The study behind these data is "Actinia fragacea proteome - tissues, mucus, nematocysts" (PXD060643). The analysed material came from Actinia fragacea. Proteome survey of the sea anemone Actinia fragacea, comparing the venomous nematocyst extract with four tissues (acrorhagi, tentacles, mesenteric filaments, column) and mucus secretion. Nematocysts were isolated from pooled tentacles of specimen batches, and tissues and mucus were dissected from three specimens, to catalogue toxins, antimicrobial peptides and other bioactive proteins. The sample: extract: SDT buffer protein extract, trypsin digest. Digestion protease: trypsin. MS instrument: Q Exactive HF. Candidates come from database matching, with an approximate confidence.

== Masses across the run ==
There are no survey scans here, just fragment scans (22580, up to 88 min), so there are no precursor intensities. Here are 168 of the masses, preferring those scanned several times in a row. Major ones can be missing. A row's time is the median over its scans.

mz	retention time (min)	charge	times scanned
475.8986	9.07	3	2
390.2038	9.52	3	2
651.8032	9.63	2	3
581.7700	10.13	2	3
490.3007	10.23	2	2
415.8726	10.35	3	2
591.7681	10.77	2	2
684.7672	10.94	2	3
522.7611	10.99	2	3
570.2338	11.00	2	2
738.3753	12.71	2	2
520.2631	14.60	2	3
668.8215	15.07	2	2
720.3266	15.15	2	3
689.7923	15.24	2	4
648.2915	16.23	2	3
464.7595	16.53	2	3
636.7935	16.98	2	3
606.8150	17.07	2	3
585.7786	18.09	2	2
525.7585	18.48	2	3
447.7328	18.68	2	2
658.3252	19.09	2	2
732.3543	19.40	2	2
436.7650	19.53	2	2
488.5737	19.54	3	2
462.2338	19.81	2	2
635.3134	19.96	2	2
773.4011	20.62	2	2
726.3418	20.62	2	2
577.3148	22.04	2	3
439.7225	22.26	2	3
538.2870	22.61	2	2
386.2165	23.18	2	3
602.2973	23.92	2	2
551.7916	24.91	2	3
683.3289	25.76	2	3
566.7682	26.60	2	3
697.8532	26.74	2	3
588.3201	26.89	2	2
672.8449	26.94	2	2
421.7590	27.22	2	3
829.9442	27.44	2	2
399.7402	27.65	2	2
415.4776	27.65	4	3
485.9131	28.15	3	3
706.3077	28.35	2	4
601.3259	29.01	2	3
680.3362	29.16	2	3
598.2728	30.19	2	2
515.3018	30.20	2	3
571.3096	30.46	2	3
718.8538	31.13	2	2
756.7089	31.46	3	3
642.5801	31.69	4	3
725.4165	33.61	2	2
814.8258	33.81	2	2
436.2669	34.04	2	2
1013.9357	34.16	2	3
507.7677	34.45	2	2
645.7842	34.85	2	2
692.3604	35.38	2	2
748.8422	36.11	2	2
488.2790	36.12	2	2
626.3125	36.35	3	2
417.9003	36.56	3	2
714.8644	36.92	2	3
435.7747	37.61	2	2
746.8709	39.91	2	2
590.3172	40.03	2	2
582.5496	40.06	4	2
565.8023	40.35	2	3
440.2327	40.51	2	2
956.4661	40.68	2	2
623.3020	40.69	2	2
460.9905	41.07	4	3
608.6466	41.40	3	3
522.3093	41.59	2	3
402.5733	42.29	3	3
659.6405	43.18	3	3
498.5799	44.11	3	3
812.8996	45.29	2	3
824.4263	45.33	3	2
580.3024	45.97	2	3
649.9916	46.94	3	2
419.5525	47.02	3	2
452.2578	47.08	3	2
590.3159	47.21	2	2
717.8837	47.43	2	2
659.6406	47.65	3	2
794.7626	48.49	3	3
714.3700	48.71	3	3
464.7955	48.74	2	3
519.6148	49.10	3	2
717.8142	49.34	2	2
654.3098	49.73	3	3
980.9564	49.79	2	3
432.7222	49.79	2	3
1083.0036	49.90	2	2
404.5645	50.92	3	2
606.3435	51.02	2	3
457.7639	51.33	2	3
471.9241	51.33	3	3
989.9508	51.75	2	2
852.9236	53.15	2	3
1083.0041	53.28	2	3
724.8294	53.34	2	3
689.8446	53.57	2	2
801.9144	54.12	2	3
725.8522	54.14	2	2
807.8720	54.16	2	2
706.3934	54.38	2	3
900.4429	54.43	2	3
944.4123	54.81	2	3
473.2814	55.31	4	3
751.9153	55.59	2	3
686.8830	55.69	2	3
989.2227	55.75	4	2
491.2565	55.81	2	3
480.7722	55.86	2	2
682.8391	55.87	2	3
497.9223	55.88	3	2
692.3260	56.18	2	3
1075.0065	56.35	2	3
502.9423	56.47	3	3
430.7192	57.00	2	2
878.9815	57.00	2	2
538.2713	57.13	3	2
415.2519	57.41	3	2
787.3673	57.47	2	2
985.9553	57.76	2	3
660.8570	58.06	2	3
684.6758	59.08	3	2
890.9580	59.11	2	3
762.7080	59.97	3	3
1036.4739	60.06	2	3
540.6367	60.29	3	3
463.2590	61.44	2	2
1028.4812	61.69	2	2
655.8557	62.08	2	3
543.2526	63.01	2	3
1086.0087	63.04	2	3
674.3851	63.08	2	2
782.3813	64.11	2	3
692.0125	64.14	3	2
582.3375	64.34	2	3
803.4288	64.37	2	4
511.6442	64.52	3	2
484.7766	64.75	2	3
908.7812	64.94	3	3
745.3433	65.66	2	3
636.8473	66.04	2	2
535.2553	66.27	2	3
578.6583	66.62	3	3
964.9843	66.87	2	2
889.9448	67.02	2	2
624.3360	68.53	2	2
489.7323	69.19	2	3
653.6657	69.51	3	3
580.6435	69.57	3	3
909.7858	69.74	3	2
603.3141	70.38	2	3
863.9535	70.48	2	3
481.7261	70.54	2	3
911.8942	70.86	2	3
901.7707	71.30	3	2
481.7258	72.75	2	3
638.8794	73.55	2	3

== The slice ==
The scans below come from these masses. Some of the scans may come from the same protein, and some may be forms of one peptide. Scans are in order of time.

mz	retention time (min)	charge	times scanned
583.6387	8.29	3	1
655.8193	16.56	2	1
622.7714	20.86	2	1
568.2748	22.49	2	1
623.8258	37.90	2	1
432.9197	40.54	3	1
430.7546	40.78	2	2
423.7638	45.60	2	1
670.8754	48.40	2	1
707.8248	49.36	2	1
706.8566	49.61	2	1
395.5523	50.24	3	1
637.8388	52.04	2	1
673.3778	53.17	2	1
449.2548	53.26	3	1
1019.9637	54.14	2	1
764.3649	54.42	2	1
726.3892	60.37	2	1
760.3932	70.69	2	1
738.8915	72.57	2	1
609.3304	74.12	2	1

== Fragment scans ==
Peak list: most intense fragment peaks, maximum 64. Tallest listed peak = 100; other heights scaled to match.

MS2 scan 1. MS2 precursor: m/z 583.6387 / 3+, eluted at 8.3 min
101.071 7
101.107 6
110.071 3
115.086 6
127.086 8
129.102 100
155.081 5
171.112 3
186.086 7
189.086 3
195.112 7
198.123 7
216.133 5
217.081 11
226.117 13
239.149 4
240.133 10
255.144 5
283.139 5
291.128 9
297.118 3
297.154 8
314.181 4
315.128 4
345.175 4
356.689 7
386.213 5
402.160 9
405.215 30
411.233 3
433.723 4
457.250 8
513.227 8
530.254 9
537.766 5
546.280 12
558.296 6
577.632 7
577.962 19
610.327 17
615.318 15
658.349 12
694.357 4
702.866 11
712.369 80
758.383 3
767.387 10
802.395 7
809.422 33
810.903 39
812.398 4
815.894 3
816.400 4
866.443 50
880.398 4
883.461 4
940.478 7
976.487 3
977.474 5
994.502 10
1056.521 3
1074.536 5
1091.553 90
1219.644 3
Explained peaks: 386.213 (y4); 457.250 (y5 +A); 558.296 (y6 +T); 615.318 (y7 +G); 712.369 (y8 +P); 356.689 (y8^2); 809.422 (y9 +P); 405.215 (y9^2); 866.443 (y10 +G); 433.723 (y10^2); 994.502 (y11 +Q); 1091.553 (y12 +P); 546.280 (y12^2); 1219.644 (y13 +K); 610.327 (y13^2); 702.866 (y15^2 +GQ); 767.387 (y16^2 +E); 810.903 (y17^2 +S); 216.133 (b2 +KS); 345.175 (b3 +E); 530.254 (b5 +GQ); 658.349 (b6 +K); 883.461 (b8 +PQ); 940.478 (b9 +G); 255.144 (y2-17); 694.357 (y8-18); 976.487 (y11-18); 977.474 (y11-17); 1074.536 (y12-17); 537.766 (y12-17^2); 758.383 (y16-18^2); 802.395 (y17-17^2); 198.123 (b2-18); 513.227 (b5-17); 101.107 (a1); 577.632 (precursor-18^3); 577.962 (precursor-17^3); 127.086 (internal-GP-28); 155.081 (internal-GP); 186.086 (internal-GQ); 189.086 (internal-SE-28); 195.112 (internal-PP); 217.081 (internal-SE); 226.117 (internal-PQ); 283.139 (internal-PQG); 297.118 (internal-EGQ-18); 314.181 (internal-GQK); 315.128 (internal-EGQ); 402.160 (internal-SEGQ); 411.233 (internal-GQKP); 101.071 (Q immonium)
What it could be:
  KSEGQKPQGPPGTAGGPR (99%)
Source protein: 40S ribosomal protein S26 (LOC116295635, A0A6P8HSM3, Actinia tenebrosa)

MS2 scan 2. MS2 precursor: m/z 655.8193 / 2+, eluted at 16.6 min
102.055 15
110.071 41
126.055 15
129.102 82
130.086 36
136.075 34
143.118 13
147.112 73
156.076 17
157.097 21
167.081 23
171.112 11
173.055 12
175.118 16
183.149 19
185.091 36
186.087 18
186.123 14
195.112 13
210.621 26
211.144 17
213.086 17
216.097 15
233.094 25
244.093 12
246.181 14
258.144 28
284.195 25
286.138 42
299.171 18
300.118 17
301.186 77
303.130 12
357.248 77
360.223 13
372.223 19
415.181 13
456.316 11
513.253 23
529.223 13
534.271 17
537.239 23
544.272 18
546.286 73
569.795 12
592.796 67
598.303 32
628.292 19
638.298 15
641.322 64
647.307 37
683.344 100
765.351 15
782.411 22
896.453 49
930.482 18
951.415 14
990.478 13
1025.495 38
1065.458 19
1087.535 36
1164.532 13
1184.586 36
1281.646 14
Explained peaks: 147.112 (y1 +K); 246.181 (y2 +V); 360.223 (y3 +N); 546.286 (y5 +GE); 683.344 (y6 +H); 782.411 (y7 +V); 896.453 (y8 +N); 1025.495 (y9 +E); 513.253 (y9^2); 569.795 (y10^2 +L); 598.303 (y11^2 +G); 173.055 (b2 +DG); 286.138 (b3 +L); 415.181 (b4 +E); 529.223 (b5 +N); 628.292 (b6 +V); 765.351 (b7 +H); 951.415 (b9 +GE); 1065.458 (b10 +N); 1164.532 (b11 +V); 129.102 (y1-18); 130.086 (y1-17); 258.144 (a3); 647.307 (precursor-17^2); 143.118 (internal-GL-28); 171.112 (internal-GL); 216.097 (internal-EN-28); 244.093 (internal-EN); 102.055 (E immonium); 110.071 (H immonium)
What it could be:
  DGLENVHGENVK (99%)
Source protein: Carboxypeptidase Q (LOC116289924, A0A6P8H8F7, Actinia tenebrosa)

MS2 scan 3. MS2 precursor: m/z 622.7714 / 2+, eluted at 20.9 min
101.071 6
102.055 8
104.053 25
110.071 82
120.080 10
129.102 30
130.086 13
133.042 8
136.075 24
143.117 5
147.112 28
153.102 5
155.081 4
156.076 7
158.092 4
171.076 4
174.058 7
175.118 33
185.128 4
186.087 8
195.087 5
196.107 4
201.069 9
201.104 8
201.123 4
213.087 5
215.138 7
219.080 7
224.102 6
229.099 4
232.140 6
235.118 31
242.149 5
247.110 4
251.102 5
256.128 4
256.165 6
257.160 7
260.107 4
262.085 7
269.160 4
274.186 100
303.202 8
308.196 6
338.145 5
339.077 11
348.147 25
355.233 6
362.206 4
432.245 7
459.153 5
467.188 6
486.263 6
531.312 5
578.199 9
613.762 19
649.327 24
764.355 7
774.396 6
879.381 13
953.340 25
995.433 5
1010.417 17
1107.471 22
Explained peaks: 175.118 (y1 +R); 274.186 (y2 +V); 486.263 (y4 +PD); 649.327 (y5 +Y); 764.355 (y6 +D); 879.381 (y7 +D); 1010.417 (y8 +M); 1107.471 (y9 +P); 235.118 (b2 +HP); 158.092 (y1-17); 257.160 (y2-17); 348.147 (b3-18); 578.199 (b5-18); 953.340 (b8-18); 613.762 (precursor-18^2); 201.104 (internal-PM-28); 213.087 (internal-PD); 229.099 (internal-PM); 459.153 (internal-PMDD); 104.053 (M immonium); 110.071 (H immonium); 136.075 (Y immonium)
What it could be:
  HPMDDYPDVR (99%)
Source protein: Creatine kinase B-type-like (LOC116304313, A0A6P8IUQ8, Actinia tenebrosa)

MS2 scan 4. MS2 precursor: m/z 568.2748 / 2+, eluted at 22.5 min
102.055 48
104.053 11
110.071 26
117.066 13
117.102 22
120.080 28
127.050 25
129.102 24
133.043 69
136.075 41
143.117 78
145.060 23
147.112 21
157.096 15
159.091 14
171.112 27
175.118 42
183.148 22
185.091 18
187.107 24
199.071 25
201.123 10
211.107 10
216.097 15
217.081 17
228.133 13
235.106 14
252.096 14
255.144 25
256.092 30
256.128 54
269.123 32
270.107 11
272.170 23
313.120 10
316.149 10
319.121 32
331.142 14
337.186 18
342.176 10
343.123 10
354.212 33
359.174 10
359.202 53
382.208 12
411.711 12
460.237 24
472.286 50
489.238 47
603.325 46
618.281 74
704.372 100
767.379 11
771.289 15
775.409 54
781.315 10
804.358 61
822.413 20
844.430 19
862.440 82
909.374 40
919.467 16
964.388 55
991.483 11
Explained peaks: 175.118 (y1 +R); 272.170 (y2 +P); 359.202 (y3 +S); 472.286 (y4 +L); 603.325 (y5 +M); 704.372 (y6 +T); 775.409 (y7 +A); 862.440 (y8 +S); 991.483 (y9 +E); 145.060 (b2 +GS); 255.144 (y2-17); 342.176 (y3-17); 844.430 (y8-18); 127.050 (b2-18); 256.092 (b3-18); 343.123 (b4-18); 117.066 (a2); 102.055 (E immonium); 104.053 (M immonium)
What it could be:
  GSESATMLSPR (99%)
Source protein: Carboxypeptidase Q (LOC116289924, A0A6P8H8F7, Actinia tenebrosa)

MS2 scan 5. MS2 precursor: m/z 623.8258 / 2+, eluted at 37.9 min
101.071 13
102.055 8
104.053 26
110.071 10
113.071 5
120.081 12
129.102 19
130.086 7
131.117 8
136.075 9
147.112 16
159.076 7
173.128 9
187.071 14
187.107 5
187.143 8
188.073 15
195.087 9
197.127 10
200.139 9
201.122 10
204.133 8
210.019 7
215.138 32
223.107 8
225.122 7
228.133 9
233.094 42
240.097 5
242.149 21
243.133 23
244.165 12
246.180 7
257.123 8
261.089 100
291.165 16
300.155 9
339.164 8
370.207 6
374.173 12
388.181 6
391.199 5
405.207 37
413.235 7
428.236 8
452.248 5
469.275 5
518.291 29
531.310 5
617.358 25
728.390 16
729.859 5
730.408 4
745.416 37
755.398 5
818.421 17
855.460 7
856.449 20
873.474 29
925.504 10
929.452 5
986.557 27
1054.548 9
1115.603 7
Explained peaks: 147.112 (y1 +K); 204.133 (y2 +G); 291.165 (y3 +S); 405.207 (y4 +N); 518.291 (y5 +I); 617.358 (y6 +V); 745.416 (y7 +Q); 873.474 (y8 +Q); 986.557 (y9 +I); 1115.603 (y10 +E); 261.089 (b2 +ME); 374.173 (b3 +I); 129.102 (y1-18); 130.086 (y1-17); 187.107 (y2-17); 388.181 (y4-17); 728.390 (y7-17); 855.460 (y8-18); 856.449 (y8-17); 428.236 (y8-18^2); 233.094 (a2); 200.139 (internal-QV-28); 215.138 (internal-EI-28); 225.122 (internal-EI-18); 228.133 (internal-QV); 242.149 (internal-IQ); 243.133 (internal-EI); 257.123 (internal-QQ); 370.207 (internal-IQQ); 469.275 (internal-IQQV); 101.071 (Q immonium); 102.055 (E immonium); 104.053 (M immonium)
What it could be:
  MEIQQVINSGK (99%)
Source protein: Malate synthase (LOC116307235, A0A6P8J861, Actinia tenebrosa)

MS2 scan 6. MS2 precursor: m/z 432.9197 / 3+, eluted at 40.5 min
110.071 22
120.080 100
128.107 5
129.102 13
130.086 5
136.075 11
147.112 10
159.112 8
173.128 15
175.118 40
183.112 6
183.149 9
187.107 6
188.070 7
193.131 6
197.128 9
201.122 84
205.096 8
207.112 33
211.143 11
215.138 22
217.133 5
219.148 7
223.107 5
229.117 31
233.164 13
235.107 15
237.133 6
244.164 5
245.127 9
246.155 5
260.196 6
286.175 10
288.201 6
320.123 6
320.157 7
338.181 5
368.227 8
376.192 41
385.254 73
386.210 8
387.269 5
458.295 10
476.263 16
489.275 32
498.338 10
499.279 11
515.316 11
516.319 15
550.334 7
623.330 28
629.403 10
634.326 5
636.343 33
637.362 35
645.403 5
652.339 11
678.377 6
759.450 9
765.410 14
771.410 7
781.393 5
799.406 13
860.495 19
Explained peaks: 175.118 (y1 +R); 288.201 (y2 +L); 385.254 (y3 +P); 193.131 (y3^2); 498.338 (y4 +L); 645.403 (y5 +F); 759.450 (y6 +N); 860.495 (y7 +T); 499.279 (y8^2 +H); 201.122 (b2 +VT); 652.339 (b6); 799.406 (b7 +F); 368.227 (y3-17); 183.112 (b2-18); 634.326 (b6-18); 781.393 (b7-18); 173.128 (a2); 771.410 (a7); 183.149 (internal-LP-28); 211.143 (internal-LP); 237.133 (internal-VH); 338.181 (internal-TVH); 110.071 (H immonium); 120.080 (F immonium)
What it could be:
  VTVHTNFLPLR (99%)
Source protein: Actin-related protein 2/3 complex subunit (LOC116291185, A0A6P8HNC4, Actinia tenebrosa)

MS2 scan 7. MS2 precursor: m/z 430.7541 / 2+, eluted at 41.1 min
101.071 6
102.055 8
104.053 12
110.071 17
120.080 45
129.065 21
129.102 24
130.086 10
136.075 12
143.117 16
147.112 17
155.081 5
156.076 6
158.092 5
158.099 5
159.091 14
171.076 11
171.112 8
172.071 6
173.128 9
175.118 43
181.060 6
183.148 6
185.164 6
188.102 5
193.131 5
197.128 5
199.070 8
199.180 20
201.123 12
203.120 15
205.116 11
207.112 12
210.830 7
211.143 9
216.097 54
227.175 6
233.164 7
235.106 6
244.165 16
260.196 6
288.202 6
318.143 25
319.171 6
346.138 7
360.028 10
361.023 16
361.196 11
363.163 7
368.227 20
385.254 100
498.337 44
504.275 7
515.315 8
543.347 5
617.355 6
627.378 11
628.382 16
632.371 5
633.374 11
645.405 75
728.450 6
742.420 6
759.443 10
Relative to scan 6, the neutral mass is about 436.24 Da lighter. Recurring here: that scan's y1, y2, y3, y4, y5 and y6. Moved by the same mass: that scan's b6 to 216.097 (b2 here), b7 to 363.163 (b3 here).
Explained peaks: 175.118 (y1 +R); 288.202 (y2 +L); 385.254 (y3 +P); 498.337 (y4 +L); 645.405 (y5 +F); 759.443 (y6 +N); 216.097 (b2 +TN); 363.163 (b3 +F); 158.092 (y1-17); 368.227 (y3-17); 628.382 (y5-17); 742.420 (y6-17); 199.070 (b2-17); 346.138 (b3-17); 188.102 (a2); 183.148 (internal-LP-28); 211.143 (internal-LP); 120.080 (F immonium)
What it could be:
  TNFLPLR (99%)
Source protein: Actin-related protein 2/3 complex subunit (LOC116291185, A0A6P8HNC4, Actinia tenebrosa)

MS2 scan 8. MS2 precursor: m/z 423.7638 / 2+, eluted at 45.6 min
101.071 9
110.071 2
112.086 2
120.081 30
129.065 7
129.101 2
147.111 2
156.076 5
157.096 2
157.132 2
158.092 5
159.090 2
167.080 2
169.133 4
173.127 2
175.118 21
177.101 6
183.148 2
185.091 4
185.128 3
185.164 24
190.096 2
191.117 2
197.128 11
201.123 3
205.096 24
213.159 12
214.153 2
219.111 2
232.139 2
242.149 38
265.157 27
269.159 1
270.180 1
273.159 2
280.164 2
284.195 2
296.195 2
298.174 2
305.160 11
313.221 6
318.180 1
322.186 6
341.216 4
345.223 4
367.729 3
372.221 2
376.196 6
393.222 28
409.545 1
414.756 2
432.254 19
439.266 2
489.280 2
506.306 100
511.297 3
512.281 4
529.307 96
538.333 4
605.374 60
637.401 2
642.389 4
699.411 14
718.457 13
Explained peaks: 175.118 (y1 +R); 232.139 (y2 +G); 345.223 (y3 +I); 605.374 (y5 +LF); 718.457 (y6 +I); 129.065 (b2 +GA); 242.149 (b3 +I); 158.092 (y1-17); 101.071 (a2); 214.153 (a3); 414.756 (precursor-18^2); 318.180 (internal-FIG); 112.086 (R-17 immonium); 120.081 (F immonium)
What it could be:
  GAILFIGR (95%)
Source protein: Leukocyte elastase inhibitor-like (LOC116293968, A0A6P8HXD8, Actinia tenebrosa)

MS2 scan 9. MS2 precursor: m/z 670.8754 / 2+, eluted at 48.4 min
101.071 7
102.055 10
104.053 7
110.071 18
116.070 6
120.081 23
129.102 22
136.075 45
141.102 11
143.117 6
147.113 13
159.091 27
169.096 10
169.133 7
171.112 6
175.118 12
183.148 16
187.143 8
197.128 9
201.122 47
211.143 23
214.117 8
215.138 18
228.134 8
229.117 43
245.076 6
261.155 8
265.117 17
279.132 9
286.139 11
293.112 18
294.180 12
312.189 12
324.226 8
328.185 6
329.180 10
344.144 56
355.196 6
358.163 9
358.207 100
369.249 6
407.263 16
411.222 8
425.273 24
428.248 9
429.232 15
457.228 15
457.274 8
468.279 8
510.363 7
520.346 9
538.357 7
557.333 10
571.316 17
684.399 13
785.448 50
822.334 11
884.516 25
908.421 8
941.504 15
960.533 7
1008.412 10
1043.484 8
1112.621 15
Explained peaks: 147.113 (y1 +K); 261.155 (y3 +GG); 358.207 (y4 +P); 457.274 (y5 +V); 571.316 (y6 +N); 684.399 (y7 +I); 785.448 (y8 +T); 884.516 (y9 +V); 1112.621 (y11 +DL); 229.117 (b2 +VE); 344.144 (b3 +D); 457.228 (b4 +L); 129.102 (y1-18); 201.122 (a2); 429.232 (a4); 169.133 (internal-VP-28); 187.143 (internal-TI-28); 197.128 (internal-VP); 214.117 (internal-NV); 215.138 (internal-TI); 228.134 (internal-IN); 245.076 (internal-ED); 328.185 (internal-DLV); 329.180 (internal-TIN); 428.248 (internal-VTIN); 102.055 (E immonium)
What it could be:
  VEDLVTINVPGGK (99%)
Source protein: Malate synthase (LOC116307235, A0A6P8J861, Actinia tenebrosa)

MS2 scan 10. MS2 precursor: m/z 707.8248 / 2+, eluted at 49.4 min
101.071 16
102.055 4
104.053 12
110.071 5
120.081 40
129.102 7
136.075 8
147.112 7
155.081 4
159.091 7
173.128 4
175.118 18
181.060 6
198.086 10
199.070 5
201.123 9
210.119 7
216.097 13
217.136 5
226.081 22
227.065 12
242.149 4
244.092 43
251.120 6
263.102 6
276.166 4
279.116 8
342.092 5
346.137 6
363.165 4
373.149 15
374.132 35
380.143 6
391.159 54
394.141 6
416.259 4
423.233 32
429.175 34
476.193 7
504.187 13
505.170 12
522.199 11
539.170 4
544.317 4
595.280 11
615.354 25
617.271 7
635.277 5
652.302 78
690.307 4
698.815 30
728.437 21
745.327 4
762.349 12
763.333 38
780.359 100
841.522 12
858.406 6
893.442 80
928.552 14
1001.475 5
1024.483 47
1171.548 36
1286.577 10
Explained peaks: 175.118 (y1 +R); 276.166 (y2 +T); 423.233 (y3 +F); 595.280 (y5 +GD); 652.302 (y6 +G); 780.359 (y7 +Q); 893.442 (y8 +I); 1024.483 (y9 +M); 1171.548 (y10 +F); 1286.577 (y11 +D); 244.092 (b2 +QD); 391.159 (b3 +F); 522.199 (b4 +M); 635.277 (b5 +I); 763.333 (b6 +Q); 762.349 (y7-18); 226.081 (b2-18); 227.065 (b2-17); 373.149 (b3-18); 374.132 (b3-17); 504.187 (b4-18); 505.170 (b4-17); 617.271 (b5-18); 745.327 (b6-18); 101.071 (a1); 216.097 (a2); 363.165 (a3); 698.815 (precursor-18^2); 242.149 (internal-IQ); 251.120 (internal-FM-28); 263.102 (internal-DF); 279.116 (internal-FM); 394.141 (internal-DFM); 104.053 (M immonium); 120.081 (F immonium)
What it could be:
  QDFMIQGGDFTR (99%)
Source protein: Peptidyl-prolyl cis-trans isomerase (LOC116286992, A0A6P8HAF1, Actinia tenebrosa)

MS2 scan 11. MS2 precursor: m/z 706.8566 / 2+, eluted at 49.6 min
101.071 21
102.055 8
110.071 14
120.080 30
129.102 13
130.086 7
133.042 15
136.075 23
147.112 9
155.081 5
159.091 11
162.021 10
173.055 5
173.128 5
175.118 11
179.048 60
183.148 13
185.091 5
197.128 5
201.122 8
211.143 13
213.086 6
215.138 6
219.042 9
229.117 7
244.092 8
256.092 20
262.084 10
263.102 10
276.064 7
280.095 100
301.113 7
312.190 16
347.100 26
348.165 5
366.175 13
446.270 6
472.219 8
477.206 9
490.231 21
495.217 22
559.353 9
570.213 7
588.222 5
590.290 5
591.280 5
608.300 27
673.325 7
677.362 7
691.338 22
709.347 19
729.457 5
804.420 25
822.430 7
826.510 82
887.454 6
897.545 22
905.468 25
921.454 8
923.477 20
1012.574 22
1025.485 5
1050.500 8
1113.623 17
Explained peaks: 179.048 (y1 +C[Carbamidomethyl]); 280.095 (y2 +T); 490.231 (y4 +PI); 591.280 (y5 +T); 229.117 (b2 +EV); 366.175 (b3 +H); 495.217 (b4 +E); 608.300 (b5 +L); 709.347 (b6 +T); 822.430 (b7 +I); 923.477 (b8 +T); 262.084 (y2-18); 472.219 (y4-18); 348.165 (b3-18); 477.206 (b4-18); 590.290 (b5-18); 691.338 (b6-18); 804.420 (b7-18); 905.468 (b8-18); 102.055 (a1); 201.122 (a2); 183.148 (internal-PI-28); 197.128 (internal-LT-18); 211.143 (internal-PI); 215.138 (internal-LT); 312.190 (internal-ITP); 110.071 (H immonium); 133.042 (C(cam) immonium)
What it could be:
  EVHELTITPITC[Carbamidomethyl] (99%)
Source protein: Actin-related protein 2/3 complex subunit (LOC116291185, A0A6P8HNC4, Actinia tenebrosa)

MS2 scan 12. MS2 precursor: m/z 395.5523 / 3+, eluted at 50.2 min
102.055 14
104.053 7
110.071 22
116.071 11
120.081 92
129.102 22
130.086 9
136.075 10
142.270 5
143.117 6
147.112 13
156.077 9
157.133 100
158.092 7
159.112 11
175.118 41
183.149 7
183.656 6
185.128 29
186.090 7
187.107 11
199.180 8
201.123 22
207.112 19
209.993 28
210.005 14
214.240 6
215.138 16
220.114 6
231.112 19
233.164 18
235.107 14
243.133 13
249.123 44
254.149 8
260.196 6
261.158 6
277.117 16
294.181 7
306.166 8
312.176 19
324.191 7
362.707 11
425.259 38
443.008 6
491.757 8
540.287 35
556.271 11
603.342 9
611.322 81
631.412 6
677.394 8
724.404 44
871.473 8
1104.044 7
Explained peaks: 175.118 (y1 +R); 312.176 (y2 +H); 425.259 (y3 +L); 540.287 (y4 +D); 611.322 (y5 +A); 306.166 (y5^2); 724.404 (y6 +L); 362.707 (y6^2); 871.473 (y7 +F); 185.128 (b2 +AL); 158.092 (y1-17); 491.757 (y8-18^2); 157.133 (a2); 215.138 (internal-LE-28); 233.164 (internal-FL-28); 243.133 (internal-LE); 249.123 (internal-EF-28); 261.158 (internal-FL); 277.117 (internal-EF); 102.055 (E immonium); 110.071 (H immonium); 120.081 (F immonium)
What it could be:
  ALEFLADLHR (99%)
Source protein: Malate synthase (LOC116307235, A0A6P8J861, Actinia tenebrosa)

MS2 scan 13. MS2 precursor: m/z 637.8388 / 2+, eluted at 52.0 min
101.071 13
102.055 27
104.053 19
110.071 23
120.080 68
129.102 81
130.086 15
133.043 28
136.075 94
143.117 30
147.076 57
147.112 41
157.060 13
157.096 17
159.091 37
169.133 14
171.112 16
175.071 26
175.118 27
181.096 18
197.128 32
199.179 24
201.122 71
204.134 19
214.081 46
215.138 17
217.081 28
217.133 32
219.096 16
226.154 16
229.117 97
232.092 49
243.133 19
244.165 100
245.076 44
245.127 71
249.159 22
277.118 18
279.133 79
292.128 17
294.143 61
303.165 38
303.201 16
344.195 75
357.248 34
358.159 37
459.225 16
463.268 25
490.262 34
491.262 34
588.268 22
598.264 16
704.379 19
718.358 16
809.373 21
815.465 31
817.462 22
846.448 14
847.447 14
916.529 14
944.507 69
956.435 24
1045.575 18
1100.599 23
Explained peaks: 147.112 (y1 +K); 244.165 (y2 +P); 357.248 (y3 +L); 815.465 (y7); 944.507 (y8 +E); 1100.599 (y10 +GV); 175.071 (b2 +SS); 232.092 (b3 +G); 129.102 (y1-18); 130.086 (y1-17); 226.154 (y2-18); 157.060 (b2-18); 214.081 (b3-18); 147.076 (a2); 459.225 (internal-DMVL); 102.055 (E immonium); 104.053 (M immonium)
What it could be:
  SSGVEDMVLLPK (99%)
Source protein: Unconventional myosin-Ie-like isoform X1 (LOC116292178, A0A6P8HFW3, Actinia tenebrosa)

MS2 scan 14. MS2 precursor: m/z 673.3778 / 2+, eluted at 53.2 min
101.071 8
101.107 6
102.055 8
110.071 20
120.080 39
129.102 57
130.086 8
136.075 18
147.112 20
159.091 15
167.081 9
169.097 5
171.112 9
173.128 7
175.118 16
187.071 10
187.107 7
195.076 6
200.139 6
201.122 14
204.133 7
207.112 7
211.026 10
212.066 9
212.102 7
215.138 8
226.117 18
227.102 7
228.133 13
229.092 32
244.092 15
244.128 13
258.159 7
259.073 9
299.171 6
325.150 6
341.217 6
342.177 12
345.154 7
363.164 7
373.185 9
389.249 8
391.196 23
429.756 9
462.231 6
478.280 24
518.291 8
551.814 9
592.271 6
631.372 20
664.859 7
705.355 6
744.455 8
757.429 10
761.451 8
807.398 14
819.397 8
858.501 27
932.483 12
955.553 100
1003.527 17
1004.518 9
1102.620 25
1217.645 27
Explained peaks: 175.118 (y1 +R); 389.249 (y3 +TL); 518.291 (y4 +E); 631.372 (y5 +L); 744.455 (y6 +I); 858.501 (y7 +N); 429.756 (y7^2); 955.553 (y8 +P); 478.280 (y8^2); 1102.620 (y9 +F); 551.814 (y9^2); 1217.645 (y10 +D); 244.128 (b2 +KD); 391.196 (b3 +F); 226.117 (b2-18); 227.102 (b2-17); 373.185 (b3-18); 101.107 (a1); 664.859 (precursor-17^2); 200.139 (internal-NI-28); 212.102 (internal-PN); 215.138 (internal-TL); 228.133 (internal-NI); 341.217 (internal-NIL); 102.055 (E immonium); 120.080 (F immonium)
What it could be:
  KDFPNILETLR (99%)
Source protein: Creatine kinase B-type-like (LOC116304313, A0A6P8IUQ8, Actinia tenebrosa)

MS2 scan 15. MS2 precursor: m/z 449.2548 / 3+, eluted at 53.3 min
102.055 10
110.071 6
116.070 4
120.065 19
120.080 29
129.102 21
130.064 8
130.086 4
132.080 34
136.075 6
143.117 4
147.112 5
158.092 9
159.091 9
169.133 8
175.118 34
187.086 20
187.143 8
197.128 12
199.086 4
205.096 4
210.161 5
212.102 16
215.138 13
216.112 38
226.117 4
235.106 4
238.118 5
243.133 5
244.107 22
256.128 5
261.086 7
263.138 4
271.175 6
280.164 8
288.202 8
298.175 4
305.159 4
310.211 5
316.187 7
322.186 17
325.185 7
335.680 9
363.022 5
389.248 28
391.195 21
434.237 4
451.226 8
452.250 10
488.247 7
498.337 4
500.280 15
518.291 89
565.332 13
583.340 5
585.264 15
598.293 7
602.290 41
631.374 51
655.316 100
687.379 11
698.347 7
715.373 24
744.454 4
Same neutral mass as scan 14, at another charge and at about the same time. Shared peaks include scan 14's b3, y1, y3, y4, y5 and y6.
Explained peaks: 175.118 (y1 +R); 288.202 (y2 +L); 389.248 (y3 +T); 518.291 (y4 +E); 631.374 (y5 +L); 316.187 (y5^2); 744.454 (y6 +I); 391.195 (b3 +KDF); 488.247 (b4 +P); 602.290 (b5 +N); 715.373 (b6 +I); 158.092 (y1-17); 271.175 (y2-17); 500.280 (y4-18); 226.117 (b2-18); 585.264 (b5-17); 698.347 (b6-17); 687.379 (a6); 187.143 (internal-TL-28); 197.128 (internal-TL-18); 212.102 (internal-PN); 215.138 (internal-TL); 243.133 (internal-LE); 325.185 (internal-PNI); 102.055 (E immonium); 120.080 (F immonium)
What it could be:
  KDFPNILETLR (99%)
Source protein: Creatine kinase B-type-like (LOC116304313, A0A6P8IUQ8, Actinia tenebrosa)

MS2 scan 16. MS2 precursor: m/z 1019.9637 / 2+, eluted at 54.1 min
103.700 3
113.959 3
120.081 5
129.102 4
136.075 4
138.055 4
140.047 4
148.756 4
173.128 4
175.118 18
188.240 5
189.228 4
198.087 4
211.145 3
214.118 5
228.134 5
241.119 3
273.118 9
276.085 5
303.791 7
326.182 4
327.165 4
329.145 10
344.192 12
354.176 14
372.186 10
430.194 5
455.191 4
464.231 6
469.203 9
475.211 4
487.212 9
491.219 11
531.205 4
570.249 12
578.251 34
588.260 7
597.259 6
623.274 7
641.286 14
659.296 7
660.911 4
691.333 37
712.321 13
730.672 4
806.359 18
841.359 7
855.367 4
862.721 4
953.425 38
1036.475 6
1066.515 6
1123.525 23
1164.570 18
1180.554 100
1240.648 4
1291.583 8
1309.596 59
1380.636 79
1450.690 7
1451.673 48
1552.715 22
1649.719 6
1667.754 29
Explained peaks: 175.118 (y1 +R); 491.219 (y4 +NSD); 578.251 (y5 +S); 691.333 (y6 +I); 806.359 (y7 +D); 953.425 (y8 +F); 1066.515 (y9 +I); 1123.525 (y10 +G); 1180.554 (y11 +G); 1309.596 (y12 +E); 1380.636 (y13 +A); 1451.673 (y14 +A); 1552.715 (y15 +T); 1667.754 (y16 +D); 273.118 (b4); 372.186 (b5 +V); 487.212 (b6 +D); 588.260 (b7 +T); 659.296 (b8 +A); 1291.583 (y12-18); 1649.719 (y16-18); 198.087 (b3-18); 354.176 (b5-18); 469.203 (b6-18); 570.249 (b7-18); 641.286 (b8-18); 712.321 (b9-18); 841.359 (b10-18); 344.192 (a5); 214.118 (internal-GGV); 228.134 (internal-GGI); 329.145 (internal-GGVD); 430.194 (internal-DISN); 120.081 (F immonium)
What it could be:
  GTGGVDTAAEGGIFDISNSDR (90%)
Source protein: Creatine kinase B-type-like (LOC116304313, A0A6P8IUQ8, Actinia tenebrosa)

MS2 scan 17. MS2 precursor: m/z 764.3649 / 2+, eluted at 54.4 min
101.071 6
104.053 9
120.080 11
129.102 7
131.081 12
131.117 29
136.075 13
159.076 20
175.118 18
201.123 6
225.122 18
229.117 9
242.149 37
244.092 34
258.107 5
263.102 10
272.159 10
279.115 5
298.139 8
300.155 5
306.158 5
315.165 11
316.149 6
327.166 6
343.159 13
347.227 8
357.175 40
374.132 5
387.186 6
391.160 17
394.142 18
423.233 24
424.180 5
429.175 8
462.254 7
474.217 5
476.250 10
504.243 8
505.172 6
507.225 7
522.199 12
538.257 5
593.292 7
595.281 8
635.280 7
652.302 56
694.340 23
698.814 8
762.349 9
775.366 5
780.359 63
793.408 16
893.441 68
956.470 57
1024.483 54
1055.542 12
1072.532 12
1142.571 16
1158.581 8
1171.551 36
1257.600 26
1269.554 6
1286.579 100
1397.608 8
Against scan 10, this peptide measures about 113.08 Da heavier. Recurring here: scan 10's y3, y5, y6, y7, y8, y9, y10 and y11. Shifted by that mass: that scan's b2 to 357.175 (b3 here), b3 to 504.243 (b4 here), b4 to 635.280 (b5 here).
Explained peaks: 175.118 (y1 +R); 423.233 (y3 +FT); 538.257 (y4 +D); 595.281 (y5 +G); 652.302 (y6 +G); 780.359 (y7 +Q); 893.441 (y8 +I); 1024.483 (y9 +M); 1171.551 (y10 +F); 1286.579 (y11 +D); 242.149 (b2 +IQ); 357.175 (b3 +D); 504.243 (b4 +F); 635.280 (b5 +M); 762.349 (y7-18); 1269.554 (y11-17); 1397.608 (y12-17); 698.814 (y12-18^2); 225.122 (b2-17); 476.250 (a4); 244.092 (internal-QD); 263.102 (internal-DF); 279.115 (internal-FM); 391.160 (internal-QDF); 394.142 (internal-DFM); 507.225 (internal-DFMI); 522.199 (internal-QDFM); 101.071 (Q immonium); 104.053 (M immonium); 120.080 (F immonium)
What it could be:
  IQDFMIQGGDFTR (99%)
Source protein: Peptidyl-prolyl cis-trans isomerase (LOC116286992, A0A6P8HAF1, Actinia tenebrosa)

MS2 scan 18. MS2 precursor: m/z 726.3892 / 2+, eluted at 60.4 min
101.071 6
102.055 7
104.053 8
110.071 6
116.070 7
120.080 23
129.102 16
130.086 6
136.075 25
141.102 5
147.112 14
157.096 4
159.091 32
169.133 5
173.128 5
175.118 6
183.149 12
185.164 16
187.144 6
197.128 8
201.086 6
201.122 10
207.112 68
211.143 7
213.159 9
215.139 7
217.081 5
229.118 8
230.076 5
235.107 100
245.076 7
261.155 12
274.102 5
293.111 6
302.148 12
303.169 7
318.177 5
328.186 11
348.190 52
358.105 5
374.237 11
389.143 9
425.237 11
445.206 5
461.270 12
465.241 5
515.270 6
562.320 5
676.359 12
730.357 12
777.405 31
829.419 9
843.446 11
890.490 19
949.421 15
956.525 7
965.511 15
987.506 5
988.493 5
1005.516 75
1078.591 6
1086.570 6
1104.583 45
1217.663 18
Explained peaks: 147.112 (y1 +K); 261.155 (y2 +N); 374.237 (y3 +L); 461.270 (y4 +S); 562.320 (y5 +T); 676.359 (y6 +N); 777.405 (y7 +T); 890.490 (y8 +L); 1005.516 (y9 +D); 1104.583 (y10 +V); 1217.663 (y11 +L); 235.107 (b2 +SF); 348.190 (b3 +L); 129.102 (y1-18); 130.086 (y1-17); 987.506 (y9-18); 988.493 (y9-17); 1086.570 (y10-18); 207.112 (a2); 173.128 (internal-SL-28); 185.164 (internal-LV-28); 187.144 (internal-LT-28); 197.128 (internal-LT-18); 201.122 (internal-SL); 213.159 (internal-LV); 215.139 (internal-LT); 229.118 (internal-DL); 328.186 (internal-LVD); 120.080 (F immonium)
What it could be:
  SFLVDLTNTSLNK (99%)
Source protein: Uncharacterized protein LOC116287428 (LOC116287428, A0A6P8HBB2, Actinia tenebrosa)

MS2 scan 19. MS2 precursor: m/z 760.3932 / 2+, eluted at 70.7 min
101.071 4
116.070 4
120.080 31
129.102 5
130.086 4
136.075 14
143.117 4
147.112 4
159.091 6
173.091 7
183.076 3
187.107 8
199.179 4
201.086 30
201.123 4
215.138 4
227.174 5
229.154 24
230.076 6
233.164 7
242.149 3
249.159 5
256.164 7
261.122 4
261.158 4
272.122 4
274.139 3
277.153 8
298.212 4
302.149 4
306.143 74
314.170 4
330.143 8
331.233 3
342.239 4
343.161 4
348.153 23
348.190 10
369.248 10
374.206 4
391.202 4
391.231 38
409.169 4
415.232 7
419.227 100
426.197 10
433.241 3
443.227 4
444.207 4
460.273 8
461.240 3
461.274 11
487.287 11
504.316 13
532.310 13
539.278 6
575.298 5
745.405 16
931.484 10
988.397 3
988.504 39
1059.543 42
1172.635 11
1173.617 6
Explained peaks: 147.112 (y1 +K); 331.233 (y3 +AL); 460.273 (y4 +E); 575.298 (y5 +D); 745.405 (y7 +GL); 931.484 (y8 +W); 988.504 (y9 +G); 1059.543 (y10 +A); 1172.635 (y11 +I); 201.086 (b2 +EA); 348.153 (b3 +F); 461.240 (b4 +I); 129.102 (y1-18); 130.086 (y1-17); 183.076 (b2-18); 330.143 (b3-18); 443.227 (b4-18); 173.091 (a2); 433.241 (a4); 242.149 (internal-IAG); 314.170 (internal-EAL); 120.080 (F immonium); 159.091 (W immonium)
What it could be:
  EAFIAGWGLDEALK (99%)
Source protein: phosphoenolpyruvate mutase (LOC116289673, A0A6P8HIR7, Actinia tenebrosa)

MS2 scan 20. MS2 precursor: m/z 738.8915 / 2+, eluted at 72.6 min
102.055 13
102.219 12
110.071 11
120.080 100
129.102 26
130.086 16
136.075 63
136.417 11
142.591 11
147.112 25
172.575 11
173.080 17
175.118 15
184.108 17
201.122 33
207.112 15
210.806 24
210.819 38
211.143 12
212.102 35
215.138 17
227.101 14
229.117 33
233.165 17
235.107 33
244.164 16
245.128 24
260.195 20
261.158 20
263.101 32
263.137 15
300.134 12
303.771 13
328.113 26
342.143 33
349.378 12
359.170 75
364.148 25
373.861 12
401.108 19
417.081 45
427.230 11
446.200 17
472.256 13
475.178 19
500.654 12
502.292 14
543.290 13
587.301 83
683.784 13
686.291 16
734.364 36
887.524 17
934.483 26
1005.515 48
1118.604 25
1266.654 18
Explained peaks: 147.112 (y1 +K); 260.195 (y2 +I); 587.301 (y5 +PDD); 734.364 (y6 +F); 934.483 (y8 +SL); 1005.515 (y9 +A); 1118.604 (y10 +I); 212.102 (b2 +NP); 359.170 (b3 +F); 472.256 (b4 +I); 543.290 (b5 +A); 129.102 (y1-18); 130.086 (y1-17); 342.143 (b3-17); 184.108 (a2); 201.122 (internal-SL); 229.117 (internal-DI); 233.165 (internal-FI-28); 245.128 (internal-PF); 261.158 (internal-FI); 328.113 (internal-PDD); 475.178 (internal-FPDD); 120.080 (F immonium)
What it could be:
  NPFIASLFPDDIK (99%)
Source protein: Unconventional myosin-Ie-like isoform X1 (LOC116292178, A0A6P8HFW3, Actinia tenebrosa)

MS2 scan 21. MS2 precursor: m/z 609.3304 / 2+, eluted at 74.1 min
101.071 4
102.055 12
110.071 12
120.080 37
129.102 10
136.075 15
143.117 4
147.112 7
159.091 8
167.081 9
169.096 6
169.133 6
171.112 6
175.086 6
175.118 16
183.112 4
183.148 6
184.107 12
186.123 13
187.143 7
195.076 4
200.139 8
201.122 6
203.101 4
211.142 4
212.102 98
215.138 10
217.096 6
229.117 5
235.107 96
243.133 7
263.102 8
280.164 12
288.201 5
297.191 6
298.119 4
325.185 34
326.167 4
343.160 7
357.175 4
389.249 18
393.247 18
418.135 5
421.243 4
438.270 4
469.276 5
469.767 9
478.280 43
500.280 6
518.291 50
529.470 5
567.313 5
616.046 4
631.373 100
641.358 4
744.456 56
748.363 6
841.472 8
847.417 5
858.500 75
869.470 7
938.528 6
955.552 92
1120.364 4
Against scan 14, this peptide measures about 128.09 Da lighter. The peaks in common include that scan's y1, y3, y4, y5, y6, y7, y8 and y8^2. Moved by the same mass: scan 14's b3 to 263.102 (b2 here).
Explained peaks: 175.118 (y1 +R); 288.201 (y2 +L); 389.249 (y3 +T); 518.291 (y4 +E); 631.373 (y5 +L); 744.456 (y6 +I); 858.500 (y7 +N); 955.552 (y8 +P); 478.280 (y8^2); 263.102 (b2 +DF); 500.280 (y4-18); 841.472 (y7-17); 421.243 (y7-17^2); 938.528 (y8-17); 469.276 (y8-18^2); 469.767 (y8-17^2); 235.107 (a2); 184.107 (internal-PN-28); 187.143 (internal-TL-28); 212.102 (internal-PN); 215.138 (internal-TL); 243.133 (internal-LE); 325.185 (internal-PNI); 438.270 (internal-PNIL); 567.313 (internal-PNILE); 102.055 (E immonium); 120.080 (F immonium)
What it could be:
  DFPNILETLR (99%)
Source protein: Creatine kinase B-type-like (LOC116304313, A0A6P8IUQ8, Actinia tenebrosa)

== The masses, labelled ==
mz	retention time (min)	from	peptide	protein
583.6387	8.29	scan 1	KSEGQKPQGPPGTAGGPR	40S ribosomal protein S26 (A0A6P8HSM3)
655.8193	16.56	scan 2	DGLENVHGENVK	Carboxypeptidase Q (A0A6P8H8F7)
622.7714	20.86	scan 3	HPMDDYPDVR	Creatine kinase B-type-like (A0A6P8IUQ8)
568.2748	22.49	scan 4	GSESATMLSPR	Carboxypeptidase Q (A0A6P8H8F7)
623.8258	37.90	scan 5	MEIQQVINSGK	Malate synthase (A0A6P8J861)
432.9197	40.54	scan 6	VTVHTNFLPLR	Actin-related protein 2/3 complex subunit (A0A6P8HNC4)
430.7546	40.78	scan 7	TNFLPLR	Actin-related protein 2/3 complex subunit (A0A6P8HNC4)
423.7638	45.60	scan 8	GAILFIGR	Leukocyte elastase inhibitor-like (A0A6P8HXD8)
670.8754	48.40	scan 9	VEDLVTINVPGGK	Malate synthase (A0A6P8J861)
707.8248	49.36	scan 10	QDFMIQGGDFTR	Peptidyl-prolyl cis-trans isomerase (A0A6P8HAF1)
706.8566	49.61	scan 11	EVHELTITPITC[Carbamidomethyl]	Actin-related protein 2/3 complex subunit (A0A6P8HNC4)
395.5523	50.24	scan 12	ALEFLADLHR	Malate synthase (A0A6P8J861)
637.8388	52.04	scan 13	SSGVEDMVLLPK	Unconventional myosin-Ie-like isoform X1 (A0A6P8HFW3)
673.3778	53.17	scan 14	KDFPNILETLR	Creatine kinase B-type-like (A0A6P8IUQ8)
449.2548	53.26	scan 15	KDFPNILETLR	Creatine kinase B-type-like (A0A6P8IUQ8)
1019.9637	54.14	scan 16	GTGGVDTAAEGGIFDISNSDR	Creatine kinase B-type-like (A0A6P8IUQ8)
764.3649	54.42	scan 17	IQDFMIQGGDFTR	Peptidyl-prolyl cis-trans isomerase (A0A6P8HAF1)
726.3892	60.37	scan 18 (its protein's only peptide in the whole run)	SFLVDLTNTSLNK	Uncharacterized protein LOC116287428 (A0A6P8HBB2) (rests on one peptide)
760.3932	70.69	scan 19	EAFIAGWGLDEALK	phosphoenolpyruvate mutase (A0A6P8HIR7)
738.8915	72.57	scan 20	NPFIASLFPDDIK	Unconventional myosin-Ie-like isoform X1 (A0A6P8HFW3)
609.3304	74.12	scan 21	DFPNILETLR	Creatine kinase B-type-like (A0A6P8IUQ8)

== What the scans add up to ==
- Scans 2 and 4: 2 peptides of Carboxypeptidase Q (LOC116289924, A0A6P8H8F7, Actinia tenebrosa). These scans cover residues 103-114 and 121-131 of its 476 residues.
- Scans 3, 14, 15, 16 and 21: 4 peptides of Creatine kinase B-type-like (LOC116304313, A0A6P8IUQ8, Actinia tenebrosa). These scans cover residues 45-54, 335-345 and 350-370 of its 408 residues.
- Scans 5, 9 and 12: 3 peptides of Malate synthase (LOC116307235, A0A6P8J861, Actinia tenebrosa). These scans cover residues 91-100, 114-124 and 461-473 of its 593 residues.
- Scans 6, 7 and 11: 3 peptides of Actin-related protein 2/3 complex subunit (LOC116291185, A0A6P8HNC4, Actinia tenebrosa). These scans cover residues 5-16 and 243-253 of its 376 residues.
- Scans 10 and 17: 2 peptides of Peptidyl-prolyl cis-trans isomerase (LOC116286992, A0A6P8HAF1, Actinia tenebrosa). These scans cover residues 80-92 of its 204 residues.
- Scans 13 and 20: 2 peptides of Unconventional myosin-Ie-like isoform X1 (LOC116292178, A0A6P8HFW3, Actinia tenebrosa). These scans cover residues 15-26 and 535-547 of its 1850 residues.